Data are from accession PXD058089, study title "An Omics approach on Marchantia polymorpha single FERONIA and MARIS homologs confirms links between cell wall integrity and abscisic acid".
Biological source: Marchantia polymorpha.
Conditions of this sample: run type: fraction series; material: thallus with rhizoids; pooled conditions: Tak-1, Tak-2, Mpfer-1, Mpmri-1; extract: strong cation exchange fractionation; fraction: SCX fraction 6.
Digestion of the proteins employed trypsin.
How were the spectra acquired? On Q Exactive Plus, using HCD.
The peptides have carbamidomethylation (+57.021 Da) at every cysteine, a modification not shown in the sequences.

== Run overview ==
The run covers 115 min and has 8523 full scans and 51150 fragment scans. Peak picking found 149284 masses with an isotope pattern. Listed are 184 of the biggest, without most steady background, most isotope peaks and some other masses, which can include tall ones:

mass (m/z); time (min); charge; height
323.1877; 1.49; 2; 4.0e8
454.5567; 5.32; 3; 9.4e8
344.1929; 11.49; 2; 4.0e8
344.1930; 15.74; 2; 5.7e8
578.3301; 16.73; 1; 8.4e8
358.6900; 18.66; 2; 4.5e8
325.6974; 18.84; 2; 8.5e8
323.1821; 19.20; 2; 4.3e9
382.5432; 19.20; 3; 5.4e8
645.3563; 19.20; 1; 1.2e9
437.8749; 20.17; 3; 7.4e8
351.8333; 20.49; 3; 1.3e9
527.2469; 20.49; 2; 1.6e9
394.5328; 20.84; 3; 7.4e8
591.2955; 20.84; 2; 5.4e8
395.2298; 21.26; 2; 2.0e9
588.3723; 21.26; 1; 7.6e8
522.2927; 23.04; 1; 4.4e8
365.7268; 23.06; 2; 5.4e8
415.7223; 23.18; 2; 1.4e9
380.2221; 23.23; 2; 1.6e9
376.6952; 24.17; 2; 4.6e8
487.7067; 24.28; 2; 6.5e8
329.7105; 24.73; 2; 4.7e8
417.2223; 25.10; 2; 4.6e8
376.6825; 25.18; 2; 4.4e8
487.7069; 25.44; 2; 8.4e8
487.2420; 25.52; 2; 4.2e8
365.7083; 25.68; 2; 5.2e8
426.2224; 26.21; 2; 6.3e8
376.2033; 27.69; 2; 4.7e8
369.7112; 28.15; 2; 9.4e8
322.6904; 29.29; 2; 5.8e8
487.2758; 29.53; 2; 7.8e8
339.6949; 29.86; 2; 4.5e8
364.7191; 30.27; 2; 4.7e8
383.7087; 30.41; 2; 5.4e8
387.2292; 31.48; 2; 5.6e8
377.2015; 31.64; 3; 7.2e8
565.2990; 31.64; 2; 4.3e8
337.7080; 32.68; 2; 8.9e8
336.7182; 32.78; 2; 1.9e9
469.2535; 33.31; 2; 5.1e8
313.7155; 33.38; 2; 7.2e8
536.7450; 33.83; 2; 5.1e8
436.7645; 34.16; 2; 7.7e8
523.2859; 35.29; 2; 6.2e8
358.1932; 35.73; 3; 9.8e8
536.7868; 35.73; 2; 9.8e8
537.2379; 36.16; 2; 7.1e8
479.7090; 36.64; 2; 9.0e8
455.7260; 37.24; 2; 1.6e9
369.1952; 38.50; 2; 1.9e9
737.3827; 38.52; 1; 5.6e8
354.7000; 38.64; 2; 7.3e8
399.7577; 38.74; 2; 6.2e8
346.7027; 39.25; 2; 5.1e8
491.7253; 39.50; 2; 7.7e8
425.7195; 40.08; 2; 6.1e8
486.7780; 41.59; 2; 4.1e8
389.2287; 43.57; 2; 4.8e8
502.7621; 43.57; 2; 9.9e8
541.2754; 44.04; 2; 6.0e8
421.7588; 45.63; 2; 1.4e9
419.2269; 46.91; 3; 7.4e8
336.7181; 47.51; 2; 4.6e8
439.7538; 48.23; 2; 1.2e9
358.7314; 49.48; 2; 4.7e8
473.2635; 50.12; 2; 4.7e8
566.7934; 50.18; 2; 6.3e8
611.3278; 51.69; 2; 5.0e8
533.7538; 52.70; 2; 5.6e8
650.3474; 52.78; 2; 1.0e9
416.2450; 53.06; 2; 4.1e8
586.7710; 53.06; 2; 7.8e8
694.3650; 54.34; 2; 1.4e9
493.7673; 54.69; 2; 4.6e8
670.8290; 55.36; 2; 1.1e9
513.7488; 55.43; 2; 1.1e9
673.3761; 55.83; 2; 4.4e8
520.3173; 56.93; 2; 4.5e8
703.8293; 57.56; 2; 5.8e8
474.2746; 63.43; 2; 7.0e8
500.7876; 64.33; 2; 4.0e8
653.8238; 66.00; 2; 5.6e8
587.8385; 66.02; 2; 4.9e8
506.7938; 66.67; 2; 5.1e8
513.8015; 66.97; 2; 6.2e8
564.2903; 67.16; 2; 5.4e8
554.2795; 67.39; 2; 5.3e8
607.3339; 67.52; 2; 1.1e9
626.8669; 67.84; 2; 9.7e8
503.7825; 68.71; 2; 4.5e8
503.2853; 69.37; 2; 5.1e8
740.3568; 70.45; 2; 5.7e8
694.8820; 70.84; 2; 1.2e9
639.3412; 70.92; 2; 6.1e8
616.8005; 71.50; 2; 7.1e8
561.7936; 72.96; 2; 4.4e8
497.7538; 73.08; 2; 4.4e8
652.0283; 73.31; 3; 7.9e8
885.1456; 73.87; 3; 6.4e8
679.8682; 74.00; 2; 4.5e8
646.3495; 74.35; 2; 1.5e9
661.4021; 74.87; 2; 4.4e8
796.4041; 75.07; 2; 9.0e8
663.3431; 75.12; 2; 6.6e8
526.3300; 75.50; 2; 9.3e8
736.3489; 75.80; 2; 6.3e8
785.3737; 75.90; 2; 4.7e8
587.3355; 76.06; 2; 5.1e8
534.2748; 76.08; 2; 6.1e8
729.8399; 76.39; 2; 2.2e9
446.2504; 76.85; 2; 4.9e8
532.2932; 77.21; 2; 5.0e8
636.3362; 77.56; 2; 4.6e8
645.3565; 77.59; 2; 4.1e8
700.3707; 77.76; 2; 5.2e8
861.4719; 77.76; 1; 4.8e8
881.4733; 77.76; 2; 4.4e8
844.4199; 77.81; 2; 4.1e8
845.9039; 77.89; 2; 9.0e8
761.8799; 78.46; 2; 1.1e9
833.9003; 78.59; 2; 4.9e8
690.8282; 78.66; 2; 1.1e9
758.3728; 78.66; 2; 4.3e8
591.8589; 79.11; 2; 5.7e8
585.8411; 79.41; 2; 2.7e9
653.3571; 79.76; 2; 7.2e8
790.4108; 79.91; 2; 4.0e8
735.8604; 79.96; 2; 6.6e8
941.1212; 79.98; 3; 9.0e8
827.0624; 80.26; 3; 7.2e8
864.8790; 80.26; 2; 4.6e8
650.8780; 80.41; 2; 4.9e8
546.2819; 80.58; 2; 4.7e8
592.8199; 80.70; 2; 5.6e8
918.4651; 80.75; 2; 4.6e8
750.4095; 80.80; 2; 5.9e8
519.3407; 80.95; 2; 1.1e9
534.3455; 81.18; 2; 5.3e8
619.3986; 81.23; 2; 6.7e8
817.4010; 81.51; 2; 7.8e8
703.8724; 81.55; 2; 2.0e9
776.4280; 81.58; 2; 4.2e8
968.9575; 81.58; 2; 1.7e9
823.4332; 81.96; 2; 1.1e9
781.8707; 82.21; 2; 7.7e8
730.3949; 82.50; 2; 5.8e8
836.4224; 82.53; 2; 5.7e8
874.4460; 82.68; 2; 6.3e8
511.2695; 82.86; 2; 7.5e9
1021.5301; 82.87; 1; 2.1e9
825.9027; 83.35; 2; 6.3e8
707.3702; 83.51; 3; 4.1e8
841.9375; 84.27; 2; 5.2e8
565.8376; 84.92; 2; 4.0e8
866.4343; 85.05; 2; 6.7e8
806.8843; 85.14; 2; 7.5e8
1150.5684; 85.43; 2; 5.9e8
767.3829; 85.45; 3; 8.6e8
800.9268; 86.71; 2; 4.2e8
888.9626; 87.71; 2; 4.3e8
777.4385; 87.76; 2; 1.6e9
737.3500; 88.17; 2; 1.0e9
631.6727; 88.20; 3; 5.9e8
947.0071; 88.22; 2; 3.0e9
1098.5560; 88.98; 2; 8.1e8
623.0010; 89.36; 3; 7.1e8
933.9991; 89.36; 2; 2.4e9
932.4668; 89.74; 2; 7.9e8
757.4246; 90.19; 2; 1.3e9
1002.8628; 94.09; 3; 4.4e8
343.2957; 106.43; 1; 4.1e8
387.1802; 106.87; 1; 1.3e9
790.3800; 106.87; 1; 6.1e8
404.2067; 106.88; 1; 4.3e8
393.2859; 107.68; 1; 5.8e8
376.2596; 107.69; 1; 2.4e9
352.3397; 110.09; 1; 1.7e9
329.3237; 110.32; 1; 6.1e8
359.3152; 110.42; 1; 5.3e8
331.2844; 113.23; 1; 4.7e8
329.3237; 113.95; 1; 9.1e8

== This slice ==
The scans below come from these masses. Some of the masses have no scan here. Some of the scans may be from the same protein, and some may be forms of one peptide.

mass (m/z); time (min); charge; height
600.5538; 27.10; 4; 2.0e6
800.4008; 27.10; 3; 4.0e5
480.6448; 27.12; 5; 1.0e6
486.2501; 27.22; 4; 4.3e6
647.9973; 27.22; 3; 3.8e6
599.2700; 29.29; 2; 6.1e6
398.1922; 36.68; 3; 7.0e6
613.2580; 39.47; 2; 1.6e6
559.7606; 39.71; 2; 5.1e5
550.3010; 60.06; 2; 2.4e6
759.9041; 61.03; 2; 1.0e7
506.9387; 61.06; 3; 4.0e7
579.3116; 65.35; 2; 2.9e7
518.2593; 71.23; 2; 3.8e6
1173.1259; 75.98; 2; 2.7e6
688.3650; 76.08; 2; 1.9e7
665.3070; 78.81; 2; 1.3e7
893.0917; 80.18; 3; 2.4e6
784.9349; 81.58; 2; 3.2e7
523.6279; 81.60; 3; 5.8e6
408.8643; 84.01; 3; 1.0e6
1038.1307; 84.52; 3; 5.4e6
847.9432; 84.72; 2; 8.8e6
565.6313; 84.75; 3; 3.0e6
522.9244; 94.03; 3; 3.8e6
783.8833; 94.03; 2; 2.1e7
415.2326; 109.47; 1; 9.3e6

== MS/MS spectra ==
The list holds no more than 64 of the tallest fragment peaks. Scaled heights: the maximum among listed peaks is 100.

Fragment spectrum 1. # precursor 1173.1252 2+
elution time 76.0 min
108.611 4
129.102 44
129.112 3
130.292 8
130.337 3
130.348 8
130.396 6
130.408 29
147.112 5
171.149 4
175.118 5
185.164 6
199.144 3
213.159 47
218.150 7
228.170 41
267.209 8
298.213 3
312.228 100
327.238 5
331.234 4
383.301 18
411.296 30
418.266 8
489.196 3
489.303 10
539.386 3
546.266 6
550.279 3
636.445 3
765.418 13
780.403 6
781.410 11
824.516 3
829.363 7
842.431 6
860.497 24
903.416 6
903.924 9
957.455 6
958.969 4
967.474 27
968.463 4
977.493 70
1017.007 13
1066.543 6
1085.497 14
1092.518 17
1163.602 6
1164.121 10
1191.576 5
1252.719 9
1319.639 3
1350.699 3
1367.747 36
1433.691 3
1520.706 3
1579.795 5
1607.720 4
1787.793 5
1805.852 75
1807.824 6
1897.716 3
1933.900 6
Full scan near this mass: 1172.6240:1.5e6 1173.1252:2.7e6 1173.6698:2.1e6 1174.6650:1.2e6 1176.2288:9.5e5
Match: VLVVKPTSSNQVDPDFEASLAK selected as M+1
Match confidence: near certain
Protein: ACT domain-containing protein (AXG93_3491s1010, A0A176VPN1)
Ion assignments:
312.228 b3
1805.852 y17
977.493 y9
213.159 b2
129.102 y1-H2O
228.170 int VK
1367.747 b13
411.296 b4
967.474 y18 2+
383.301 a4
1092.518 y10
1017.007 y19 2+
765.418 y7
781.410 b15-H2O 2+
1164.121 parent-NH3 2+
489.303 y5
1252.719 b12
903.924 y17 2+ isotope
418.266 y4
218.150 y2
185.164 a2
903.416 y17 2+
1163.602 parent-H2O 2+
1066.543 y20 2+
1191.576 y11
327.238 int VVK
147.112 y1
171.149 int VV-CO
958.969 y18-NH3 2+
331.234 y3
1520.706 y14
636.445 b6
1319.639 y12
824.516 b8
489.196 int PDFE
539.386 b5
1433.691 y13
199.144 int VV

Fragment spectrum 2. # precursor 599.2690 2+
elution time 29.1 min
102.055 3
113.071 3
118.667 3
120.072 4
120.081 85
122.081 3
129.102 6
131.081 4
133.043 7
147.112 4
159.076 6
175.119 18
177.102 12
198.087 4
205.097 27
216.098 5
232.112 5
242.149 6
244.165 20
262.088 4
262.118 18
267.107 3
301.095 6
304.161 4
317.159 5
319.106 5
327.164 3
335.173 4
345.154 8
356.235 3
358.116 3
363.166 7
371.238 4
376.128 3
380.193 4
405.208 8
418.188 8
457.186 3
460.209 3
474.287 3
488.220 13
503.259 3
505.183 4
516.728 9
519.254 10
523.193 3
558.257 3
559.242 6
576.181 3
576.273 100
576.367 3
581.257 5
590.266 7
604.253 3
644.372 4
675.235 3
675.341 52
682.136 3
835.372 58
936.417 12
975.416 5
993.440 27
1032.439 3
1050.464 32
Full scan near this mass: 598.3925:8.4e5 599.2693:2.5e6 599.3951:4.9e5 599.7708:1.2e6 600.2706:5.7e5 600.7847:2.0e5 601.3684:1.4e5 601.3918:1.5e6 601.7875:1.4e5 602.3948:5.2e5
Match: FGGTCVGNTER
Match confidence: near certain
Protein: ACT domain-containing protein (AXG93_3491s1010, A0A176VPN1)
Ion assignments:
576.273 y5
120.081 immonium F
835.372 y7
675.341 y6
1050.464 y10
993.440 y9
205.097 b2
175.119 y1
262.118 b3
488.220 y9-H2O 2+
177.102 a2
936.417 y8
519.254 y4
516.728 y10-H2O 2+
345.154 b4-H2O
418.188 y7 2+
405.208 y3
133.043 immonium C(cam)
363.166 b4
590.266 parent-H2O 2+
301.095 int GTC-H2O
159.076 int GT
559.242 y5-NH3
319.106 int GTC
216.098 int NT
304.161 y2
262.088 int TC
335.173 a4
131.081 int GT-CO
505.183 b5-H2O
198.087 int NT-H2O
558.257 y5-H2O
102.055 immonium E
604.253 b6-H2O
523.193 b5
376.128 int GGTC

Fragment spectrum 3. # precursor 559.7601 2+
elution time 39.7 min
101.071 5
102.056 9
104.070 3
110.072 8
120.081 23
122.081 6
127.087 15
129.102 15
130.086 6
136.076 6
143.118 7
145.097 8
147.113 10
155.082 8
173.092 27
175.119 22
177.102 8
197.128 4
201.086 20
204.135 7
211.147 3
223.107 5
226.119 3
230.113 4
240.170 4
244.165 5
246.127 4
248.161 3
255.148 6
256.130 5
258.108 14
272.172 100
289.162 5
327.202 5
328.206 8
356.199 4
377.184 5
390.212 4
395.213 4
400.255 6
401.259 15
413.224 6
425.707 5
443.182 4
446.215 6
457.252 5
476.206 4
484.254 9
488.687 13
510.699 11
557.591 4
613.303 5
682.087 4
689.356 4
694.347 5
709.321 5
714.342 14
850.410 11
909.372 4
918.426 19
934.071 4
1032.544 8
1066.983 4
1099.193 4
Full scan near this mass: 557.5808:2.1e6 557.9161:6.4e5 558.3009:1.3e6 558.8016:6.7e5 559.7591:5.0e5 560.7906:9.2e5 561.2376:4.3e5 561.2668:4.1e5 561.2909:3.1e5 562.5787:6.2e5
Match: AEGFTEPDPR
Match confidence: near certain
Protein: ACT domain-containing protein (AXG93_3491s1010, A0A176VPN1)
Ion assignments:
272.172 y2
173.092 a2
120.081 immonium F
175.119 y1
201.086 b2
918.426 y8
714.342 y6
258.108 b3
102.056 immonium E
484.254 y4
255.148 y2-NH3
613.303 y5
230.113 a3

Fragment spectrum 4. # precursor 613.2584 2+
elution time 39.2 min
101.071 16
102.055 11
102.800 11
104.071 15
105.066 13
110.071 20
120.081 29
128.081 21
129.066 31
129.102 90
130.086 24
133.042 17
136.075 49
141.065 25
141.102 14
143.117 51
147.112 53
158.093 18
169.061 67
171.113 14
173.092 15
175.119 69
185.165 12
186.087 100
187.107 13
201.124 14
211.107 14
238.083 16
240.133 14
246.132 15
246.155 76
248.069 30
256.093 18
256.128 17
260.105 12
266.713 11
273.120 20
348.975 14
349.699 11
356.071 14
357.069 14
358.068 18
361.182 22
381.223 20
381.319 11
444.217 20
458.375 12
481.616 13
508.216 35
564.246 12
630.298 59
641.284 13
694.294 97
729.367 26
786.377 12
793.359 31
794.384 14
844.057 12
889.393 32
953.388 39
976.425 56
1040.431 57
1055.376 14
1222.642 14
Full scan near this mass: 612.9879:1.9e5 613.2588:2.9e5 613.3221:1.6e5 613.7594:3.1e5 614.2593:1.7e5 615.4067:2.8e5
Match: GQSCVWM(+15.99)DAR
Match confidence: near certain
Protein: ACT domain-containing protein (AXG93_3491s1010, A0A176VPN1)
Ion assignments:
186.087 b2
694.294 y5
246.155 y2
175.119 y1
169.061 b2-NH3
630.298 y5-CH4SO
1040.431 y8
976.425 y8-CH4SO
953.388 y7
508.216 y4
889.393 y7-CH4SO
793.359 y6
729.367 y6-CH4SO
361.182 y3
273.120 b3
444.217 y4-CH4SO
158.093 a2
256.093 b3-NH3
133.042 immonium C(cam)
101.071 immonium Q

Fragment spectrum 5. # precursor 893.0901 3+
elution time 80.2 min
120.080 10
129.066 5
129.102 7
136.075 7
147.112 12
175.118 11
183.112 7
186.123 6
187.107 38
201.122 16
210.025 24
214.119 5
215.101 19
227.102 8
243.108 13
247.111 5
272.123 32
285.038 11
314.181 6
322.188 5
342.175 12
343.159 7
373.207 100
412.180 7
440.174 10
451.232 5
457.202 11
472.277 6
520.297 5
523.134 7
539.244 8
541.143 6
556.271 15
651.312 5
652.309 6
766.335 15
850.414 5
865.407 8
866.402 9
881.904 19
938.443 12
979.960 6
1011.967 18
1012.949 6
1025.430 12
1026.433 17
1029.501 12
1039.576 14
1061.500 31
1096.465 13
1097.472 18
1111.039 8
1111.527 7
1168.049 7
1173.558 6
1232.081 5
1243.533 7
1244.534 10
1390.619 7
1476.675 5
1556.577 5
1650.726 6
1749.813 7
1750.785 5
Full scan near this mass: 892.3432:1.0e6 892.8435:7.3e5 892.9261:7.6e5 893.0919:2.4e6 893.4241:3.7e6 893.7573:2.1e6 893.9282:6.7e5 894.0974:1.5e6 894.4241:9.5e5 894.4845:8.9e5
Match: DVGANVVM(+15.99)ISQASSEHSVCFAVPEK
Match confidence: near certain
Protein: ACT domain-containing protein (AXG93_3491s1010, A0A176VPN1)
Ion assignments:
373.207 y3
187.107 y3 2+
272.123 b3
1061.500 y19 2+
881.904 y16 2+
215.101 b2
1011.967 y18 2+
201.122 int IS
556.271 b6
243.108 int GAN
342.175 int VGAN
938.443 y17 2+
147.112 y1
1029.501 y19-CH4SO 2+
457.202 b5
440.174 b5-NH3
120.080 immonium F
539.244 b6-NH3
227.102 int PE
1111.039 y20 2+
1168.049 y21 2+
129.102 y1-H2O
183.112 int IS-H2O
343.159 b4
472.277 y4
1173.558 y10
186.123 int NV-CO
979.960 y18-CH4SO 2+
1232.081 y23 2+
129.066 int GA
214.119 int NV
247.111 int VM(+15.99)
1476.675 y13
850.414 y7

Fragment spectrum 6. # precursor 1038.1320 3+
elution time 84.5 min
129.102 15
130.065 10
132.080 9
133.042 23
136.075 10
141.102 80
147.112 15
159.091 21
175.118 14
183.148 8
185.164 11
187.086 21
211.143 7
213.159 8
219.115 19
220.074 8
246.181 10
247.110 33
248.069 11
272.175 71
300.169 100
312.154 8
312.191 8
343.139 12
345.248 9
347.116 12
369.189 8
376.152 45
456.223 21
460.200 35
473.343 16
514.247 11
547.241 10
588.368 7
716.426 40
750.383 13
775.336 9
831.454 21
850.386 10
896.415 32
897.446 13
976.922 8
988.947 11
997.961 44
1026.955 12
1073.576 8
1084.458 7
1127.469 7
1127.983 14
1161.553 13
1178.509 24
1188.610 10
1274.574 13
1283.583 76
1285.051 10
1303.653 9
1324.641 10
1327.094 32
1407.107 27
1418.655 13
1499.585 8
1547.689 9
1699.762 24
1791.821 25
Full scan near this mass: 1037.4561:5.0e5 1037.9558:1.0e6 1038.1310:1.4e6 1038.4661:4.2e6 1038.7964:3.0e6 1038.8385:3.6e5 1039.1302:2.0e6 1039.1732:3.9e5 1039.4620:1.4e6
Match: IWCSPLTSDTCPFEDDDEIDGADKVVK
Match confidence: near certain
Protein: ACT domain-containing protein (AXG93_3491s1010, A0A176VPN1)
Ion assignments:
300.169 b2
1283.583 y23 2+
272.175 a2
716.426 y7
460.200 b3
1327.094 y24 2+
896.415 y16 2+
1407.107 y25 2+
1791.821 y16
1178.509 y21 2+
133.042 immonium C(cam)
159.091 immonium W
831.454 y8
473.343 y4
129.102 y1-H2O
147.112 y1
1127.983 y20 2+
1418.655 y13
1274.574 y23-H2O 2+
347.116 int WC
1026.955 y18 2+
514.247 int PLTSD
248.069 int CS
246.181 y2
1188.610 y11
1547.689 y14
345.248 y3
183.148 int PL-CO
1073.576 y10
312.191 int PLT
220.074 int CS-CO
588.368 y5
1084.458 y19 2+
211.143 int PL

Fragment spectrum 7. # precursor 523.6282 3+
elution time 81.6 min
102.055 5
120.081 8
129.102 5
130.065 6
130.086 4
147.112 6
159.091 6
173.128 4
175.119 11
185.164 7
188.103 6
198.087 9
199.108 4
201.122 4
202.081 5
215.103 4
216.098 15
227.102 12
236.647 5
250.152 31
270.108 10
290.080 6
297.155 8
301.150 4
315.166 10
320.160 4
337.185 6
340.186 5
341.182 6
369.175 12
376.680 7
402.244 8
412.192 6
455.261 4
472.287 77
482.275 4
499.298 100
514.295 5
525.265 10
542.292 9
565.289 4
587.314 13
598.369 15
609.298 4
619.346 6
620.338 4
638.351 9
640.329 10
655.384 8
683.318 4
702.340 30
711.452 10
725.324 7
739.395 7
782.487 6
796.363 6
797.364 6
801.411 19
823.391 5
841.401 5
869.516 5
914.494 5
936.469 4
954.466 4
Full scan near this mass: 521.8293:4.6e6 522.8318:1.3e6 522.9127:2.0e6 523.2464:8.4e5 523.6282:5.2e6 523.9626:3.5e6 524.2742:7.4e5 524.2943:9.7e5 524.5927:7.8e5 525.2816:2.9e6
Match: ISNVAGIIVDDPSLR
Match confidence: near certain
Protein: ACT domain-containing protein (AXG93_3491s1010, A0A176VPN1)
Ion assignments:
472.287 y4
702.340 y6
801.411 y7
587.314 y5
175.119 y1
315.166 b3
525.265 b6-NH3
542.292 b6
638.351 b7-NH3
655.384 b7
297.155 b3-H2O
619.346 y12-NH3 2+
236.647 y4 2+
514.295 y9 2+
914.494 y8
201.122 b2
173.128 a2
301.150 int SNV
455.261 y4-NH3

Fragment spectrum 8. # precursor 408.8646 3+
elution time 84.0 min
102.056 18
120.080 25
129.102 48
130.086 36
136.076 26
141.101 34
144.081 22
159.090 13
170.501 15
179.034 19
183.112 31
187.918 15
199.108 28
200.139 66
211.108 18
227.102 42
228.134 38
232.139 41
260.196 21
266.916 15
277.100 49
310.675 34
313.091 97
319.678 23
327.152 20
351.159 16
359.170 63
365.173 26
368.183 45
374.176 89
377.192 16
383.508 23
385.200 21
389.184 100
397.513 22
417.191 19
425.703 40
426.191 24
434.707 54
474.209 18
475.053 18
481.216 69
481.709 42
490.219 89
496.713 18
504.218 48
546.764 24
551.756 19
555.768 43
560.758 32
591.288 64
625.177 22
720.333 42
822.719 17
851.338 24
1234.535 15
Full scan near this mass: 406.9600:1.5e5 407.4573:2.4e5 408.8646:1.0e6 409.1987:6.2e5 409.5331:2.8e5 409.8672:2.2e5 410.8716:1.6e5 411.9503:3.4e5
Match: NLEDDILNLK + a calcium ion in place of two protons (+37.947 Da) (site open)
Match confidence: very likely
Protein: ACT domain-containing protein (AXG93_3491s1010, A0A176VPN1)
Ion assignments:
490.219 y8-H2O 2+
200.139 a2
434.707 y7 2+
129.102 y1-H2O
368.183 y6-H2O 2+
555.768 y9 2+
425.703 y7-H2O 2+
228.134 b2
130.086 y1-NH3
546.764 y9-H2O 2+
851.338 b7
426.191 y7-NH3 2+
625.177 b5
260.196 y2
102.056 immonium E
211.108 b2-NH3
377.192 y6 2+

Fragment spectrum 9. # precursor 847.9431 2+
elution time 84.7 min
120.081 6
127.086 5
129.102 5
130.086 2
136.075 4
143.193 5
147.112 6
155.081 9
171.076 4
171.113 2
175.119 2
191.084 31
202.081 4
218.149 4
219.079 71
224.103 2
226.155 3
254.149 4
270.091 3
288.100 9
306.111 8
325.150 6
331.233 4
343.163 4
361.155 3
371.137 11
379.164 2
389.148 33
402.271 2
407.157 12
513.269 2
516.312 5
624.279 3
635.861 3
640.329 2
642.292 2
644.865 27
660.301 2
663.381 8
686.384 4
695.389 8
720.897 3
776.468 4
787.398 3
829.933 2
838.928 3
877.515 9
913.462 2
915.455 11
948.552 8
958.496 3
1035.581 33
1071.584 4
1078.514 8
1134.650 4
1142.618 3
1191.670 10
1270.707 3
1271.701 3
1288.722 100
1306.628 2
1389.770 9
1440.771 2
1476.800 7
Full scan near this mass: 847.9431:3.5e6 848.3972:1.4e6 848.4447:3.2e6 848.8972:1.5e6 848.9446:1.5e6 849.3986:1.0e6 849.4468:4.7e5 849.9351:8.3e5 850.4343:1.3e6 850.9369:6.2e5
Match: M(+15.99)ASTPGVSATLFNALAK
Match confidence: near certain
Protein: ACT domain-containing protein (AXG93_3491s1010, A0A176VPN1)
Ion assignments:
1288.722 y13
219.079 b2
389.148 b4-H2O
1035.581 y10
191.084 a2
644.865 y13 2+
407.157 b4
1191.670 y12
1389.770 y14
155.081 b2-CH4SO
877.515 y8
288.100 b3-H2O
948.552 y9
306.111 b3
663.381 y6
695.389 y14 2+
1476.800 y15
147.112 y1
120.081 immonium F
516.312 y5
129.102 y1-H2O
343.163 b4-CH4SO
254.149 int PGV
218.149 y2
776.468 y7
686.384 y14-H2O 2+
1134.650 y11
331.233 y3
635.861 y13-H2O 2+
1271.701 y13-NH3
838.928 parent-H2O 2+
1270.707 y13-H2O
402.271 y4
379.164 a4
642.292 b7-H2O
660.301 b7
130.086 y1-NH3

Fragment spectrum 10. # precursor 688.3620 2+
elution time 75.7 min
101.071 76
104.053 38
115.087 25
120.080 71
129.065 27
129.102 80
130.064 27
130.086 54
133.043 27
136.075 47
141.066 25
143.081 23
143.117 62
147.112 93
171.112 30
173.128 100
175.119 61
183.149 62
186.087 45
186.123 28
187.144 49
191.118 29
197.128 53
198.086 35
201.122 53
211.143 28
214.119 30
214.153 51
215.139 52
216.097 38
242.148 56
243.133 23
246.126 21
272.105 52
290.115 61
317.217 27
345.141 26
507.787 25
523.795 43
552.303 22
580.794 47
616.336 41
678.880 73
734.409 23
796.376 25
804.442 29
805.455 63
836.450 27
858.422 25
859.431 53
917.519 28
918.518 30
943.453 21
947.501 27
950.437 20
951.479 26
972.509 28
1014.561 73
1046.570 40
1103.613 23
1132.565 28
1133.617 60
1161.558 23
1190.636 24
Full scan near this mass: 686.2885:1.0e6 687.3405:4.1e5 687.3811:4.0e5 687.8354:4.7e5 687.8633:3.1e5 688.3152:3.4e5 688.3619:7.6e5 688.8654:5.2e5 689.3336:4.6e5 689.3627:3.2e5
Match: ANSGPLDQYLAVK
Match confidence: near certain
Protein: ACT domain-containing protein (AXG93_3491s1010, A0A176VPN1)
Ion assignments:
147.112 y1
129.102 y1-H2O
101.071 immonium Q
130.086 y1-NH3
136.075 immonium Y
186.087 b2
523.795 y9 2+
317.217 y3
836.450 y7
1190.636 y11
1103.613 y10
552.303 y10 2+

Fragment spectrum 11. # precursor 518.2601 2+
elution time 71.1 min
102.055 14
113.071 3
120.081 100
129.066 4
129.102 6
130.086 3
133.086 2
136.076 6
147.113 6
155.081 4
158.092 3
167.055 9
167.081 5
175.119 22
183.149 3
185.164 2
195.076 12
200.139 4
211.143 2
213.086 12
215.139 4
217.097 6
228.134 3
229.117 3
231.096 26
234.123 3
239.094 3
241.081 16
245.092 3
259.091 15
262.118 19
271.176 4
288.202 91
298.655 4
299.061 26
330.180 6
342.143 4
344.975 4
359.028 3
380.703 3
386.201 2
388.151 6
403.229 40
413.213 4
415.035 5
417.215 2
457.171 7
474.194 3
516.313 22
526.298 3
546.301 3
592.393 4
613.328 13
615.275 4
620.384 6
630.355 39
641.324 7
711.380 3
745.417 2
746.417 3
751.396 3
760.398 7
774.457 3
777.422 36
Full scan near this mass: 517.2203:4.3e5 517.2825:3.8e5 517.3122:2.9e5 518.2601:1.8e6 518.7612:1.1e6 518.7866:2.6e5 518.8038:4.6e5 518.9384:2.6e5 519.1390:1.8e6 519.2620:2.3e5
Match: EEFNIDLR
Match confidence: near certain
Protein: ACT domain-containing protein (AXG93_3491s1010, A0A176VPN1)
Ion assignments:
120.081 immonium F
288.202 y2
403.229 y3
630.355 y5
777.422 y6
231.096 a2
175.119 y1
516.313 y4
262.118 int FN
241.081 b2-H2O
259.091 b2
102.055 a1
613.328 y5-NH3
760.398 y6-NH3
388.151 b3-H2O
200.139 int NI-CO
271.176 y2-NH3
615.275 b5-H2O
228.134 int NI
229.117 int ID
234.123 int FN-CO
380.703 y6-NH3 2+
158.092 y1-NH3
386.201 y3-NH3

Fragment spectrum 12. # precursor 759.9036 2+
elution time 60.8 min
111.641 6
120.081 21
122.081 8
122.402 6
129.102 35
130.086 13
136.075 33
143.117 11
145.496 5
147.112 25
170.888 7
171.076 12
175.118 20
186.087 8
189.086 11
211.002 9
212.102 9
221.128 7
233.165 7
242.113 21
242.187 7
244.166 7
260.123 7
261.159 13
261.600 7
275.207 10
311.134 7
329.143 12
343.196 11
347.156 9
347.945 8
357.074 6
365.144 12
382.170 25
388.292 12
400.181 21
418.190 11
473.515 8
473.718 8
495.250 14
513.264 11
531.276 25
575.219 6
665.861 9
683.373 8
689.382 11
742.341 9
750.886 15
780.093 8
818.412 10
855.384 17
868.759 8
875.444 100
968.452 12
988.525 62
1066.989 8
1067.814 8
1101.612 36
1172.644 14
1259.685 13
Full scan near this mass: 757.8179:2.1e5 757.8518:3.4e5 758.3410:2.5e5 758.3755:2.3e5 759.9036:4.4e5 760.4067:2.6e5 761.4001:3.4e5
Match: STASALLGEGEDLKK
Match confidence: near certain
Protein: ACT domain-containing protein (AXG93_3491s1010, A0A176VPN1)
Ion assignments:
875.444 y8
988.525 y9
1101.612 y10
129.102 y1-H2O
147.112 y1
531.276 b6
242.113 b3-H2O
400.181 b5-H2O
1172.644 y11
1259.685 y12
130.086 y1-NH3
388.292 y3
329.143 b4-H2O
171.076 b2-H2O
343.196 int ASAL
418.190 b5
689.382 y6
513.264 b6-H2O
189.086 b2
275.207 y2
665.861 y13 2+
347.156 b4
683.373 b8-H2O
260.123 b3
242.187 int LK

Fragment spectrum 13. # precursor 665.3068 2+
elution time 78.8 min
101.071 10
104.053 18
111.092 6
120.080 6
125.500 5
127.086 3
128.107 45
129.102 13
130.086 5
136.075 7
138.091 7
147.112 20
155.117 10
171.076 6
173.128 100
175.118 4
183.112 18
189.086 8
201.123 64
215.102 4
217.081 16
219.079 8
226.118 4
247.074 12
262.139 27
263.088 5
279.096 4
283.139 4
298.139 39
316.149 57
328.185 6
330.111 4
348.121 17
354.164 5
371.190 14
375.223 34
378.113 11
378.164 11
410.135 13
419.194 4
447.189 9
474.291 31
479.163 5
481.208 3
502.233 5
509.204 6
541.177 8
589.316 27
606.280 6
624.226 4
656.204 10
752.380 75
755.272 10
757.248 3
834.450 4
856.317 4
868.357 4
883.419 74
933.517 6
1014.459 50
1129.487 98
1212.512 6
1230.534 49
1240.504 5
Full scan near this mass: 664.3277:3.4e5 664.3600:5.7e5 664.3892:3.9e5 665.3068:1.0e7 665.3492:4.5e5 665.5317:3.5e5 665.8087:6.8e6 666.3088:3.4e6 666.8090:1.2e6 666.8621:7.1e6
Match: VTDMMYDVLDK
Match confidence: near certain
Protein: ACT domain-containing protein (AXG93_3491s1010, A0A176VPN1)
Ion assignments:
173.128 a2
1129.487 y9
752.380 y6
883.419 y7
201.123 b2
316.149 b3
1014.459 y8
1230.534 y10
298.139 b3-H2O
375.223 y3
474.291 y4
262.139 y2
589.316 y5
147.112 y1
104.053 immonium M
183.112 b2-H2O
348.121 int TDM
217.081 int TD
410.135 int MYD
129.102 y1-H2O
247.074 int DM
378.113 int DMM
378.164 int YDV
447.189 b4
219.079 int DM-CO
541.177 int DMMY
189.086 int TD-CO
136.075 immonium Y
509.204 int MYDV
1212.512 y10-H2O
328.185 int DVL
130.086 y1-NH3
263.088 int MM
479.163 int TDMM
330.111 int TDM-H2O
215.102 int DV
419.194 a4
279.096 int YD
856.317 b7

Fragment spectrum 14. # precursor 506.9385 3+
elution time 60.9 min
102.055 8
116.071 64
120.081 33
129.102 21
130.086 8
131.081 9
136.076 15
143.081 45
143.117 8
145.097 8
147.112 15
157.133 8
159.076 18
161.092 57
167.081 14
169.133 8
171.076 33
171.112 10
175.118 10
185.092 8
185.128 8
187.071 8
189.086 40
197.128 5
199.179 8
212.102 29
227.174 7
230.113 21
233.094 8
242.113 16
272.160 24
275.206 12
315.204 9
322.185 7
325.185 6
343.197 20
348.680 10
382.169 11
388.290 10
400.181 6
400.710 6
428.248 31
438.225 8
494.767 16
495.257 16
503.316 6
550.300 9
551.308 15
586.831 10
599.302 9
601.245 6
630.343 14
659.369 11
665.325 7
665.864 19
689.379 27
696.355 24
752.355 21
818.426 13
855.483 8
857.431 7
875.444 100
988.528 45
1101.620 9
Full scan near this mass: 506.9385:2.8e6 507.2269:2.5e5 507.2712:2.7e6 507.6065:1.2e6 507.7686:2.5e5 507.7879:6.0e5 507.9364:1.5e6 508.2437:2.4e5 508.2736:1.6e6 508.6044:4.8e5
The same neutral mass as scan 12, in a different charge state and at about the same time. Shared peaks include that scan's y1, y2, y3, y6, y8, y9, y10 and y13 2+.
Match: STASALLGEGEDLKK
Match confidence: near certain
Protein: ACT domain-containing protein (AXG93_3491s1010, A0A176VPN1)
Ion assignments:
875.444 y8
161.092 a2
988.528 y9
189.086 b2
171.076 b2-H2O
212.102 int ASA-H2O
689.379 y6
272.160 int SAL
129.102 y1-H2O
230.113 int ASA
343.197 int ASAL
665.864 y13 2+
159.076 int AS
242.113 b3-H2O
494.767 y9 2+
551.308 y10 2+
147.112 y1
630.343 y12 2+
818.426 y7
275.206 y2
388.290 y3
586.831 y11 2+
171.112 int LG
1101.620 y10
131.081 int AS-CO
157.133 int AL-CO
130.086 y1-NH3
199.179 int LL-CO
185.128 int AL
143.117 int LG-CO
187.071 int GE
438.225 y8 2+
102.055 immonium E
857.431 y8-H2O
227.174 int LL
503.316 y4
400.181 b5-H2O
400.710 y7-H2O 2+

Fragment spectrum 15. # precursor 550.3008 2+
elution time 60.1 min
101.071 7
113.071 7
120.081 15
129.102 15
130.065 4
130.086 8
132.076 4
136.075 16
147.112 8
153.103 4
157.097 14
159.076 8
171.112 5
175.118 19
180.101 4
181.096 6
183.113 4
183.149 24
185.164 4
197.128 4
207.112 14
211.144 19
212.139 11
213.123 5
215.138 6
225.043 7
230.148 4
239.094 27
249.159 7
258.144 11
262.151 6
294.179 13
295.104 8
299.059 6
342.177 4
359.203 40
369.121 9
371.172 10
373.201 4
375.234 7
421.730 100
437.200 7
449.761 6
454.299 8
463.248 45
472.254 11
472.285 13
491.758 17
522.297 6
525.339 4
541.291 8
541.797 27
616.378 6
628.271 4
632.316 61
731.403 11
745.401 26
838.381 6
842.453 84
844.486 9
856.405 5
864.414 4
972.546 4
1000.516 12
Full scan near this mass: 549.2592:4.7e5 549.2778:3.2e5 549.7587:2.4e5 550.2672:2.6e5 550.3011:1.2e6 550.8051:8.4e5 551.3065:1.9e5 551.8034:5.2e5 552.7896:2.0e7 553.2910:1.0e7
Match: VGTPLCIPSR
Match confidence: near certain
Protein: Eukaryotic translation initiation factor 5B (AXG93_4242s1090, A0A176VVP8)
Ion assignments:
421.730 y7 2+
842.453 y7
632.316 y5
463.248 y8-H2O 2+
359.203 y3
745.401 y6
183.149 int PL-CO
175.118 y1
211.144 int PL
491.758 y9-H2O 2+
129.102 a2
157.097 b2
472.285 y4
1000.516 y9
258.144 b3
472.254 y8 2+
371.172 int PLC
541.291 parent-H2O 2+
159.076 int GT
262.151 y2
373.201 y6 2+
342.177 y3-NH3
230.148 a3

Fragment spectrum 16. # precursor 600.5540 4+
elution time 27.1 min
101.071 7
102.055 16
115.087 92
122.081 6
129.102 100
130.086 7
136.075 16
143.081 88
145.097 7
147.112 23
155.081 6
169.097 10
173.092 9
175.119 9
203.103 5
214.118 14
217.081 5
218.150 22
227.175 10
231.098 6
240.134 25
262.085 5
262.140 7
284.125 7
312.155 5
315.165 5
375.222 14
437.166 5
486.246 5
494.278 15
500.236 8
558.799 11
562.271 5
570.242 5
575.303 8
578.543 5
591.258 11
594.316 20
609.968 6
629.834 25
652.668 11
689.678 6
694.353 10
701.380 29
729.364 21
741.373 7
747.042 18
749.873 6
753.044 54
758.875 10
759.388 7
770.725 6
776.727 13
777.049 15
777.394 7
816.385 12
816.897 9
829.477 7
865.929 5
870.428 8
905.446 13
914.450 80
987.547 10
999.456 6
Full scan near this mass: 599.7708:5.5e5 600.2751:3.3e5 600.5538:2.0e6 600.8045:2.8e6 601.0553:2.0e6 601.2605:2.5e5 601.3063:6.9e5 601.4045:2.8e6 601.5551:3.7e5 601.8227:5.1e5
Match: AAATEKPVDEEAAESAKPKEEAK
Match confidence: near certain
Protein: Eukaryotic translation initiation factor 5B (AXG93_4242s1090, A0A176VVP8)
Ion assignments:
129.102 y1-H2O
115.087 a2
143.081 b2
914.450 y17 2+
753.044 y21 3+
701.380 y6
629.834 y12 2+
147.112 y1
218.150 y2
729.364 y20 3+
594.316 y11 2+
102.055 immonium E
494.278 y9 2+
214.118 b3
776.727 y22 3+
905.446 y17-H2O 2+
816.385 y15 2+
652.668 y18 3+
558.799 y10 2+
758.875 y14 2+
694.353 y13 2+
987.547 y9
173.092 int AT
130.086 y1-NH3
829.477 y7
145.097 int AT-CO
609.968 y17 3+
155.081 int AT-H2O
231.098 int TE
749.873 y14-H2O 2+
315.165 b4
562.271 b11-H2O 2+
217.081 int ES
203.103 int TE-CO
570.242 int PVDEE
865.929 y16 2+
312.155 int PVD

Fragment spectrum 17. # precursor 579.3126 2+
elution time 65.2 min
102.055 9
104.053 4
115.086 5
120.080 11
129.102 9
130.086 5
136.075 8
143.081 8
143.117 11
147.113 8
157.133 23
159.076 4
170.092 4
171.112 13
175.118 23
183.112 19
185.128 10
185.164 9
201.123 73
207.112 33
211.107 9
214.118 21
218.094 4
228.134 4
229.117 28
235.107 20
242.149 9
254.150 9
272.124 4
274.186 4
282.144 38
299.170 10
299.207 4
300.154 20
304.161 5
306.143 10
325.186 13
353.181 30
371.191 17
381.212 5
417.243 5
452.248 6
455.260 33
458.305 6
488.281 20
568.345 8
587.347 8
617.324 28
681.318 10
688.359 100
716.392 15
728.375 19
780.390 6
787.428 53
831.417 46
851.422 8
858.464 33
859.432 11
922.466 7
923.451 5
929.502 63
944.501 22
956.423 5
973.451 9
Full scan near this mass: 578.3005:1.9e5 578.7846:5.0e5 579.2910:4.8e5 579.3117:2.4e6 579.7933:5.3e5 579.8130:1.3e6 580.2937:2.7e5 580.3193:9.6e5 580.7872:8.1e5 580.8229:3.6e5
Match: EVAAVAEALER
Match confidence: near certain
Protein: ACT domain-containing protein (AXG93_3491s1010, A0A176VPN1)
Ion assignments:
688.359 y6
201.123 a2
929.502 y9
787.428 y7
282.144 b3-H2O
858.464 y8
353.181 b4-H2O
617.324 y5
229.117 b2
175.118 y1
157.133 int AL-CO
488.281 y4
300.154 b3
371.191 b4
171.112 int VA
143.117 int VA-CO
185.128 int AL
242.149 int VAA
211.107 b2-H2O
102.055 a1
143.081 int AA
452.248 b5-H2O
417.243 y3
115.086 int AA-CO
304.161 y2
272.124 int AEA
Likely co-fragmented peptide: GGVIDEEALVR (2+, m/z 579.31): b3 214.118, y2 274.186, y4 458.305, y5 587.347, y6 716.392, y7 831.417, y8 944.501

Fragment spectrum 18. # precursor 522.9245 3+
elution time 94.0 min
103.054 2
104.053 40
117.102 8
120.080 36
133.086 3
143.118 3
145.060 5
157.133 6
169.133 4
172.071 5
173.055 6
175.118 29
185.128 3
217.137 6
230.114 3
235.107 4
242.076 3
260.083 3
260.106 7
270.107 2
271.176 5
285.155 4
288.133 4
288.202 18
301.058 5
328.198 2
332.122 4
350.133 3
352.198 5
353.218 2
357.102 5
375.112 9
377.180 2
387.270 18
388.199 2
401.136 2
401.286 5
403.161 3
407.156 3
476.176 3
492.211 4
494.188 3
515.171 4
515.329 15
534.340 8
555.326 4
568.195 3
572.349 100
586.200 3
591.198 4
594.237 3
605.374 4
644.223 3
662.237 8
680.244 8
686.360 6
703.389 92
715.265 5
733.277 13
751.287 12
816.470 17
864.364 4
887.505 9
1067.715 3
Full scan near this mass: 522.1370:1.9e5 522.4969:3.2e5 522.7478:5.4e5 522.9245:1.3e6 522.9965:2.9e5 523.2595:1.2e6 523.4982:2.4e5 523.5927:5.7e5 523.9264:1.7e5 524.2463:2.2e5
Match: DGSDFSAAIMGNLLR
Match confidence: near certain
Protein: ACT domain-containing protein (AXG93_3491s1010, A0A176VPN1)
Ion assignments:
572.349 y5
703.389 y6
104.053 immonium M
120.080 immonium F
175.118 y1
288.202 y2
816.470 y7
515.329 y4
733.277 b8-H2O
751.287 b8
375.112 b4
887.505 y8
680.244 b7
662.237 b7-H2O
157.133 int AI-CO
686.360 y6-NH3
173.055 b2
271.176 y2-NH3
357.102 b4-H2O
352.198 y6 2+
172.071 int GN
145.060 a2
401.286 y3
555.326 y5-NH3
332.122 int SDF-H2O
235.107 int FS
864.364 b9
285.155 int GNL
591.198 b6-H2O
242.076 b3-H2O
185.128 int AI
350.133 int SDF
230.114 int SAA
407.156 int GSDF
377.180 int FSAA

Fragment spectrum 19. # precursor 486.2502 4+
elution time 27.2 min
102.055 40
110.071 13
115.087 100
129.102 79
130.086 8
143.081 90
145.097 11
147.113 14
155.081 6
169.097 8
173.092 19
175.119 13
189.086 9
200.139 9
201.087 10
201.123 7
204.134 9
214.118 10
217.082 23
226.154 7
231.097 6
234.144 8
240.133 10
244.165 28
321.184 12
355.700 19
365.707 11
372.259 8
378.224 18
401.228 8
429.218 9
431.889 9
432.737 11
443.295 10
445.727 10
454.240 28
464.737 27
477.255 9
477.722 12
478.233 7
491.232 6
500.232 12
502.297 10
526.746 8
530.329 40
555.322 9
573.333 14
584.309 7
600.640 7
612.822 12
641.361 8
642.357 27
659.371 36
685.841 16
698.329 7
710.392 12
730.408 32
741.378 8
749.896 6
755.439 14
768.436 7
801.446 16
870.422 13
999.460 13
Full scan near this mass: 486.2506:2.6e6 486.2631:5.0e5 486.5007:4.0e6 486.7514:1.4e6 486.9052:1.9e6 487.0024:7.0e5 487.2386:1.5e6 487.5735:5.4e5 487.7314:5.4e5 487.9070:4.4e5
Relative to scan 16, the neutral mass is about 457.22 Da lighter. Shared peaks include scan 16's b2, b3 and y1. Moved by the same mass, divided by the ion's charge: scan 16's y6 to 244.165 (y2 here), y7 to 372.259 (y3 here), y9 to 530.329 (y5 here), y11 2+ to 365.707 (y7 2+ here), y12 2+ to 401.228 (y8 2+ here).
Match: AAATEKPVDEEAAESAKPK
Match confidence: near certain
Protein: Eukaryotic translation initiation factor 5B (AXG93_4242s1090, A0A176VVP8)
Ion assignments:
115.087 a2
143.081 b2
129.102 y1-H2O
102.055 immonium E
530.329 y5
659.371 y6
730.408 y7
244.165 y2
217.082 int ES
173.092 int AT
801.446 y8
685.841 y13 2+
147.113 y1
321.184 y6-H2O 2+
145.097 int AT-CO
365.707 y7 2+
201.087 int EA
214.118 b3
443.295 y4
200.139 int AK
189.086 int ES-CO
372.259 y3
741.378 y14-NH3 2+
130.086 y1-NH3
401.228 y8 2+
641.361 y6-H2O
226.154 y2-H2O
600.640 y17 3+
231.097 int TE
155.081 int AT-H2O
749.896 y14 2+

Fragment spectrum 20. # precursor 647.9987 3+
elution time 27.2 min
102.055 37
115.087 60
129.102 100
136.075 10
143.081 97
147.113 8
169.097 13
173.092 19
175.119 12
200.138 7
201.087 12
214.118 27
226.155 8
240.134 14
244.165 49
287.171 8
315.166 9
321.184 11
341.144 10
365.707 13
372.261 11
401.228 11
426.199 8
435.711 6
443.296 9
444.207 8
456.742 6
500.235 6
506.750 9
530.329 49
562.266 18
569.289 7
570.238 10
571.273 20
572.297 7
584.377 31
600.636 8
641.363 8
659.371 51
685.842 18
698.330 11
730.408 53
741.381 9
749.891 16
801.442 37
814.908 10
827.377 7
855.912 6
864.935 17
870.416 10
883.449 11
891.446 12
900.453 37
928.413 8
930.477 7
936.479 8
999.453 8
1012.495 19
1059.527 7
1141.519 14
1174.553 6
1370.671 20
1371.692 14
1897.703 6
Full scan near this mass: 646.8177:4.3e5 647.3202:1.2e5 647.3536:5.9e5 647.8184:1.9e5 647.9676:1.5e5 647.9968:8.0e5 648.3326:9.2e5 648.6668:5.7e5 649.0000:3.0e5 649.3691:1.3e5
Same neutral mass as scan 19, in a different charge state and at about the same time. The peaks in common include scan 19's y6, y7, y7 2+, y8, y8 2+, y13 2+, y14 2+ and y17 3+.
Match: AAATEKPVDEEAAESAKPK
Match confidence: near certain
Protein: Eukaryotic translation initiation factor 5B (AXG93_4242s1090, A0A176VVP8)
Ion assignments:
129.102 y1-H2O
143.081 b2
115.087 a2
730.408 y7
659.371 y6
530.329 y5
244.165 y2
801.442 y8
102.055 immonium E
900.453 y17 2+
214.118 b3
571.273 b11 2+
1370.671 y13
1012.495 b10
173.092 int AT
685.842 y13 2+
562.266 b11-H2O 2+
864.935 y16 2+
749.891 y14 2+
365.707 y7 2+
891.446 y17-H2O 2+
201.087 int EA
372.261 y3
321.184 y6-H2O 2+
883.449 b9
401.228 y8 2+
570.238 int PVDEE
443.296 y4
315.166 b4
506.750 b10 2+
741.381 y14-NH3 2+
147.113 y1
444.207 b5
426.199 b5-H2O
226.155 y2-H2O
641.363 y6-H2O
600.636 y17 3+
287.171 a4
1059.527 y10
200.138 int AK
930.477 y9
572.297 b6
1174.553 y11
456.742 y9-H2O 2+

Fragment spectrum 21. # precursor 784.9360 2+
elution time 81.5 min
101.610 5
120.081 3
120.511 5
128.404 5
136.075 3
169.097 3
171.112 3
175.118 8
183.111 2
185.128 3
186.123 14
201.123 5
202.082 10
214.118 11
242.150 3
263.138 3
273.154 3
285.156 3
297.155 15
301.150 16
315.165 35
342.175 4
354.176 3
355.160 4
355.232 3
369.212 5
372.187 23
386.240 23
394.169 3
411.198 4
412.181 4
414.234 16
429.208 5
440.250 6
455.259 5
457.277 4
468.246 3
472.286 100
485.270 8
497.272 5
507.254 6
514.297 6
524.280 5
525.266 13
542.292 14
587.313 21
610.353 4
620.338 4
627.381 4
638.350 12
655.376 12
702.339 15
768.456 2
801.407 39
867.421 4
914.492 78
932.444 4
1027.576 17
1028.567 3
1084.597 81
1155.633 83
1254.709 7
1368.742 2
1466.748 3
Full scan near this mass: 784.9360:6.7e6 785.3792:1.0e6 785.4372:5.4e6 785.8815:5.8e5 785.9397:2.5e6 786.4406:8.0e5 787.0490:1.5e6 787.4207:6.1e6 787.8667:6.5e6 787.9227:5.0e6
Same neutral mass as scan 7, in a different charge state and at about the same time. Shared peaks include that scan's b6, b7, y1, y4, y5, y6, y7 and y8.
Match: ISNVAGIIVDDPSLR
Match confidence: near certain
Protein: ACT domain-containing protein (AXG93_3491s1010, A0A176VPN1)
Ion assignments:
472.286 y4
1155.633 y11
1084.597 y10
914.492 y8
801.407 y7
315.165 b3
372.187 int SNVA
386.240 a4
587.313 y5
1027.576 y9
301.150 int SNV
414.234 b4
702.339 y6
297.155 b3-H2O
542.292 b6
186.123 int NV-CO
525.266 b6-NH3
638.350 b7-NH3
655.376 b7
214.118 int NV
202.082 int SN
485.270 b5
175.118 y1
1254.709 y12
514.297 a6
201.123 b2
455.259 y4-NH3
524.280 b6-H2O
627.381 a7
457.277 a5
342.175 int NVAG
285.156 int NVA
468.246 b5-NH3
171.112 int VA
242.150 int AGI
355.232 int AGII
1368.742 y13
768.456 b8
183.111 b2-H2O

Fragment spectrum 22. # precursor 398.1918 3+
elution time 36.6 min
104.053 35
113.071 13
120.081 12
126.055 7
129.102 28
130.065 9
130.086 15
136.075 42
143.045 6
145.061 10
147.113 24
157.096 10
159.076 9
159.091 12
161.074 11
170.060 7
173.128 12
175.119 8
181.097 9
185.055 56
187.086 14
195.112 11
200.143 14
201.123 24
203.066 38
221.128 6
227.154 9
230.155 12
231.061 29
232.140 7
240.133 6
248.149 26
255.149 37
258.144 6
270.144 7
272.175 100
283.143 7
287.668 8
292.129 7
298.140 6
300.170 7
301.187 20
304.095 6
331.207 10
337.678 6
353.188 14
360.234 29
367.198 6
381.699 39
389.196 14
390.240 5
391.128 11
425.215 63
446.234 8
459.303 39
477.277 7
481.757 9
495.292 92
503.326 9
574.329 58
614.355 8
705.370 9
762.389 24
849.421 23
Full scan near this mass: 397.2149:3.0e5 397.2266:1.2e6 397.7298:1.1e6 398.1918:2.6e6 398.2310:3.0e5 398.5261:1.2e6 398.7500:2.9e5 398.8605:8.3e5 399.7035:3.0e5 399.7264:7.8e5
Match: DDLSGMDVGRK
Match confidence: near certain
Protein: ACT domain-containing protein (AXG93_3491s1010, A0A176VPN1)
Ion assignments:
425.215 y8 2+
574.329 y5
381.699 y7 2+
459.303 y4
203.066 a2
104.053 immonium M
360.234 y3
231.061 b2
129.102 y1-H2O
147.113 y1
762.389 y7
849.421 y8
130.086 y1-NH3
353.188 y6 2+
230.155 y4 2+
391.128 int SGMD
481.757 y9 2+
705.370 y6
287.668 y5 2+
240.133 int LSG-H2O
304.095 int GMD
258.144 int LSG

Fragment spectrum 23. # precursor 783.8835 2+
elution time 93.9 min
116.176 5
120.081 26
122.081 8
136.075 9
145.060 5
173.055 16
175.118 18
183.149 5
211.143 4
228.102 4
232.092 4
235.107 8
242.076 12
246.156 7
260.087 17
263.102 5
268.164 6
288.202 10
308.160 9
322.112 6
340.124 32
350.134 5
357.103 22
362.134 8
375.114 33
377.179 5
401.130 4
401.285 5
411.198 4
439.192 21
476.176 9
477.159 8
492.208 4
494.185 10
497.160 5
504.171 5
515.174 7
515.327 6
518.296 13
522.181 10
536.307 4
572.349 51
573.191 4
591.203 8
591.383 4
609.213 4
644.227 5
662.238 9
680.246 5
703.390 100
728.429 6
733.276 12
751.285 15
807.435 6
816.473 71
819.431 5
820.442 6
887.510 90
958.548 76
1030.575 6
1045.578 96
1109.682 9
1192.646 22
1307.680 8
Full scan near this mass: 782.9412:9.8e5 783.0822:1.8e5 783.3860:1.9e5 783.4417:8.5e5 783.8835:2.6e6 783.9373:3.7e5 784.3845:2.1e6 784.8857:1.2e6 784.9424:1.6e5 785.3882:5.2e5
The same neutral mass as scan 18, in a different charge state and at about the same time. The peaks in common include scan 18's y1, y2, y3, y4, y5, y6, y7 and y8.
Match: DGSDFSAAIMGNLLR
Match confidence: near certain
Protein: ACT domain-containing protein (AXG93_3491s1010, A0A176VPN1)
Ion assignments:
703.390 y6
1045.578 y10
887.510 y8
958.548 y9
816.473 y7
572.349 y5
375.114 b4
120.081 immonium F
1192.646 y11
357.103 b4-H2O
175.118 y1
260.087 b3
173.055 b2
751.285 b8
242.076 b3-H2O
733.276 b8-H2O
522.181 b5
494.185 a5
288.202 y2
662.238 b7-H2O
591.203 b6-H2O
235.107 int FS
1307.680 y12
515.327 y4
350.134 int SDF
145.060 a2
680.246 b7
263.102 int DF
504.171 b5-H2O
401.285 y3
377.179 int FSAA
232.092 a3
609.213 b6

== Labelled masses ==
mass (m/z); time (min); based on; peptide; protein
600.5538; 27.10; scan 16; AAATEKPVDEEAAESAKPKEEAK; Eukaryotic translation initiation factor 5B (A0A176VVP8)
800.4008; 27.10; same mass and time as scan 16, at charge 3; AAATEKPVDEEAAESAKPKEEAK; Eukaryotic translation initiation factor 5B (A0A176VVP8)
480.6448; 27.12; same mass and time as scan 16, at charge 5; AAATEKPVDEEAAESAKPKEEAK; Eukaryotic translation initiation factor 5B (A0A176VVP8)
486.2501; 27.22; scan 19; AAATEKPVDEEAAESAKPK; Eukaryotic translation initiation factor 5B (A0A176VVP8)
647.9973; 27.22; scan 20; AAATEKPVDEEAAESAKPK; Eukaryotic translation initiation factor 5B (A0A176VVP8)
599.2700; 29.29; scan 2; FGGTCVGNTER; ACT domain-containing protein (A0A176VPN1)
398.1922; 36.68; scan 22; DDLSGMDVGRK; ACT domain-containing protein (A0A176VPN1)
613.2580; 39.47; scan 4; GQSCVWM(+15.99)DAR; ACT domain-containing protein (A0A176VPN1)
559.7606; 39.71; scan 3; AEGFTEPDPR; ACT domain-containing protein (A0A176VPN1)
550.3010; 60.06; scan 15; VGTPLCIPSR; Eukaryotic translation initiation factor 5B (A0A176VVP8)
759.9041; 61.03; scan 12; STASALLGEGEDLKK; ACT domain-containing protein (A0A176VPN1)
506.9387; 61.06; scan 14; STASALLGEGEDLKK; ACT domain-containing protein (A0A176VPN1)
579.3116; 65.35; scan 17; EVAAVAEALER; ACT domain-containing protein (A0A176VPN1)
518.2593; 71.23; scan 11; EEFNIDLR; ACT domain-containing protein (A0A176VPN1)
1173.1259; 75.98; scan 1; VLVVKPTSSNQVDPDFEASLAK selected as M+1; ACT domain-containing protein (A0A176VPN1)
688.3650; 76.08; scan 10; ANSGPLDQYLAVK; ACT domain-containing protein (A0A176VPN1)
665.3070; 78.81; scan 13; VTDMMYDVLDK; ACT domain-containing protein (A0A176VPN1)
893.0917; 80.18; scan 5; DVGANVVM(+15.99)ISQASSEHSVCFAVPEK; ACT domain-containing protein (A0A176VPN1)
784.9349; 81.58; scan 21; ISNVAGIIVDDPSLR; ACT domain-containing protein (A0A176VPN1)
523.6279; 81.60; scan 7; ISNVAGIIVDDPSLR; ACT domain-containing protein (A0A176VPN1)
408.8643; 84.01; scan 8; NLEDDILNLK with a calcium ion in place of two protons (+37.947 Da) (unlocalised); ACT domain-containing protein (A0A176VPN1)
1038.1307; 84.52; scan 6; IWCSPLTSDTCPFEDDDEIDGADKVVK; ACT domain-containing protein (A0A176VPN1)
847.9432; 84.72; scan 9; M(+15.99)ASTPGVSATLFNALAK; ACT domain-containing protein (A0A176VPN1)
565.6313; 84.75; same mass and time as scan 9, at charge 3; M(+15.99)ASTPGVSATLFNALAK; ACT domain-containing protein (A0A176VPN1)
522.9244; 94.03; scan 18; DGSDFSAAIMGNLLR; ACT domain-containing protein (A0A176VPN1)
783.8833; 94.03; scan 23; DGSDFSAAIMGNLLR; ACT domain-containing protein (A0A176VPN1)
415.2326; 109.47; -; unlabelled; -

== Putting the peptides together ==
- Scans 1, 2, 3, 4, 5, 6, 7, 8, 9, 10, 11, 12, 13, 14, 17, 18, 21, 22 and 23: 16 peptides of ACT domain-containing protein (AXG93_3491s1010, A0A176VPN1). These scans cover residues 104-129, 140-150, 171-185, 189-198, 238-247, 249-270, 303-317, 393-419, 453-488, 518-534, 605-612, 695-707 and 776-796 of its 937 residues.
- Scans 15, 16, 19 and 20: 3 peptides of Eukaryotic translation initiation factor 5B (AXG93_4242s1090, A0A176VVP8). These scans cover residues 585-607 and 1436-1445 of its 1601 residues.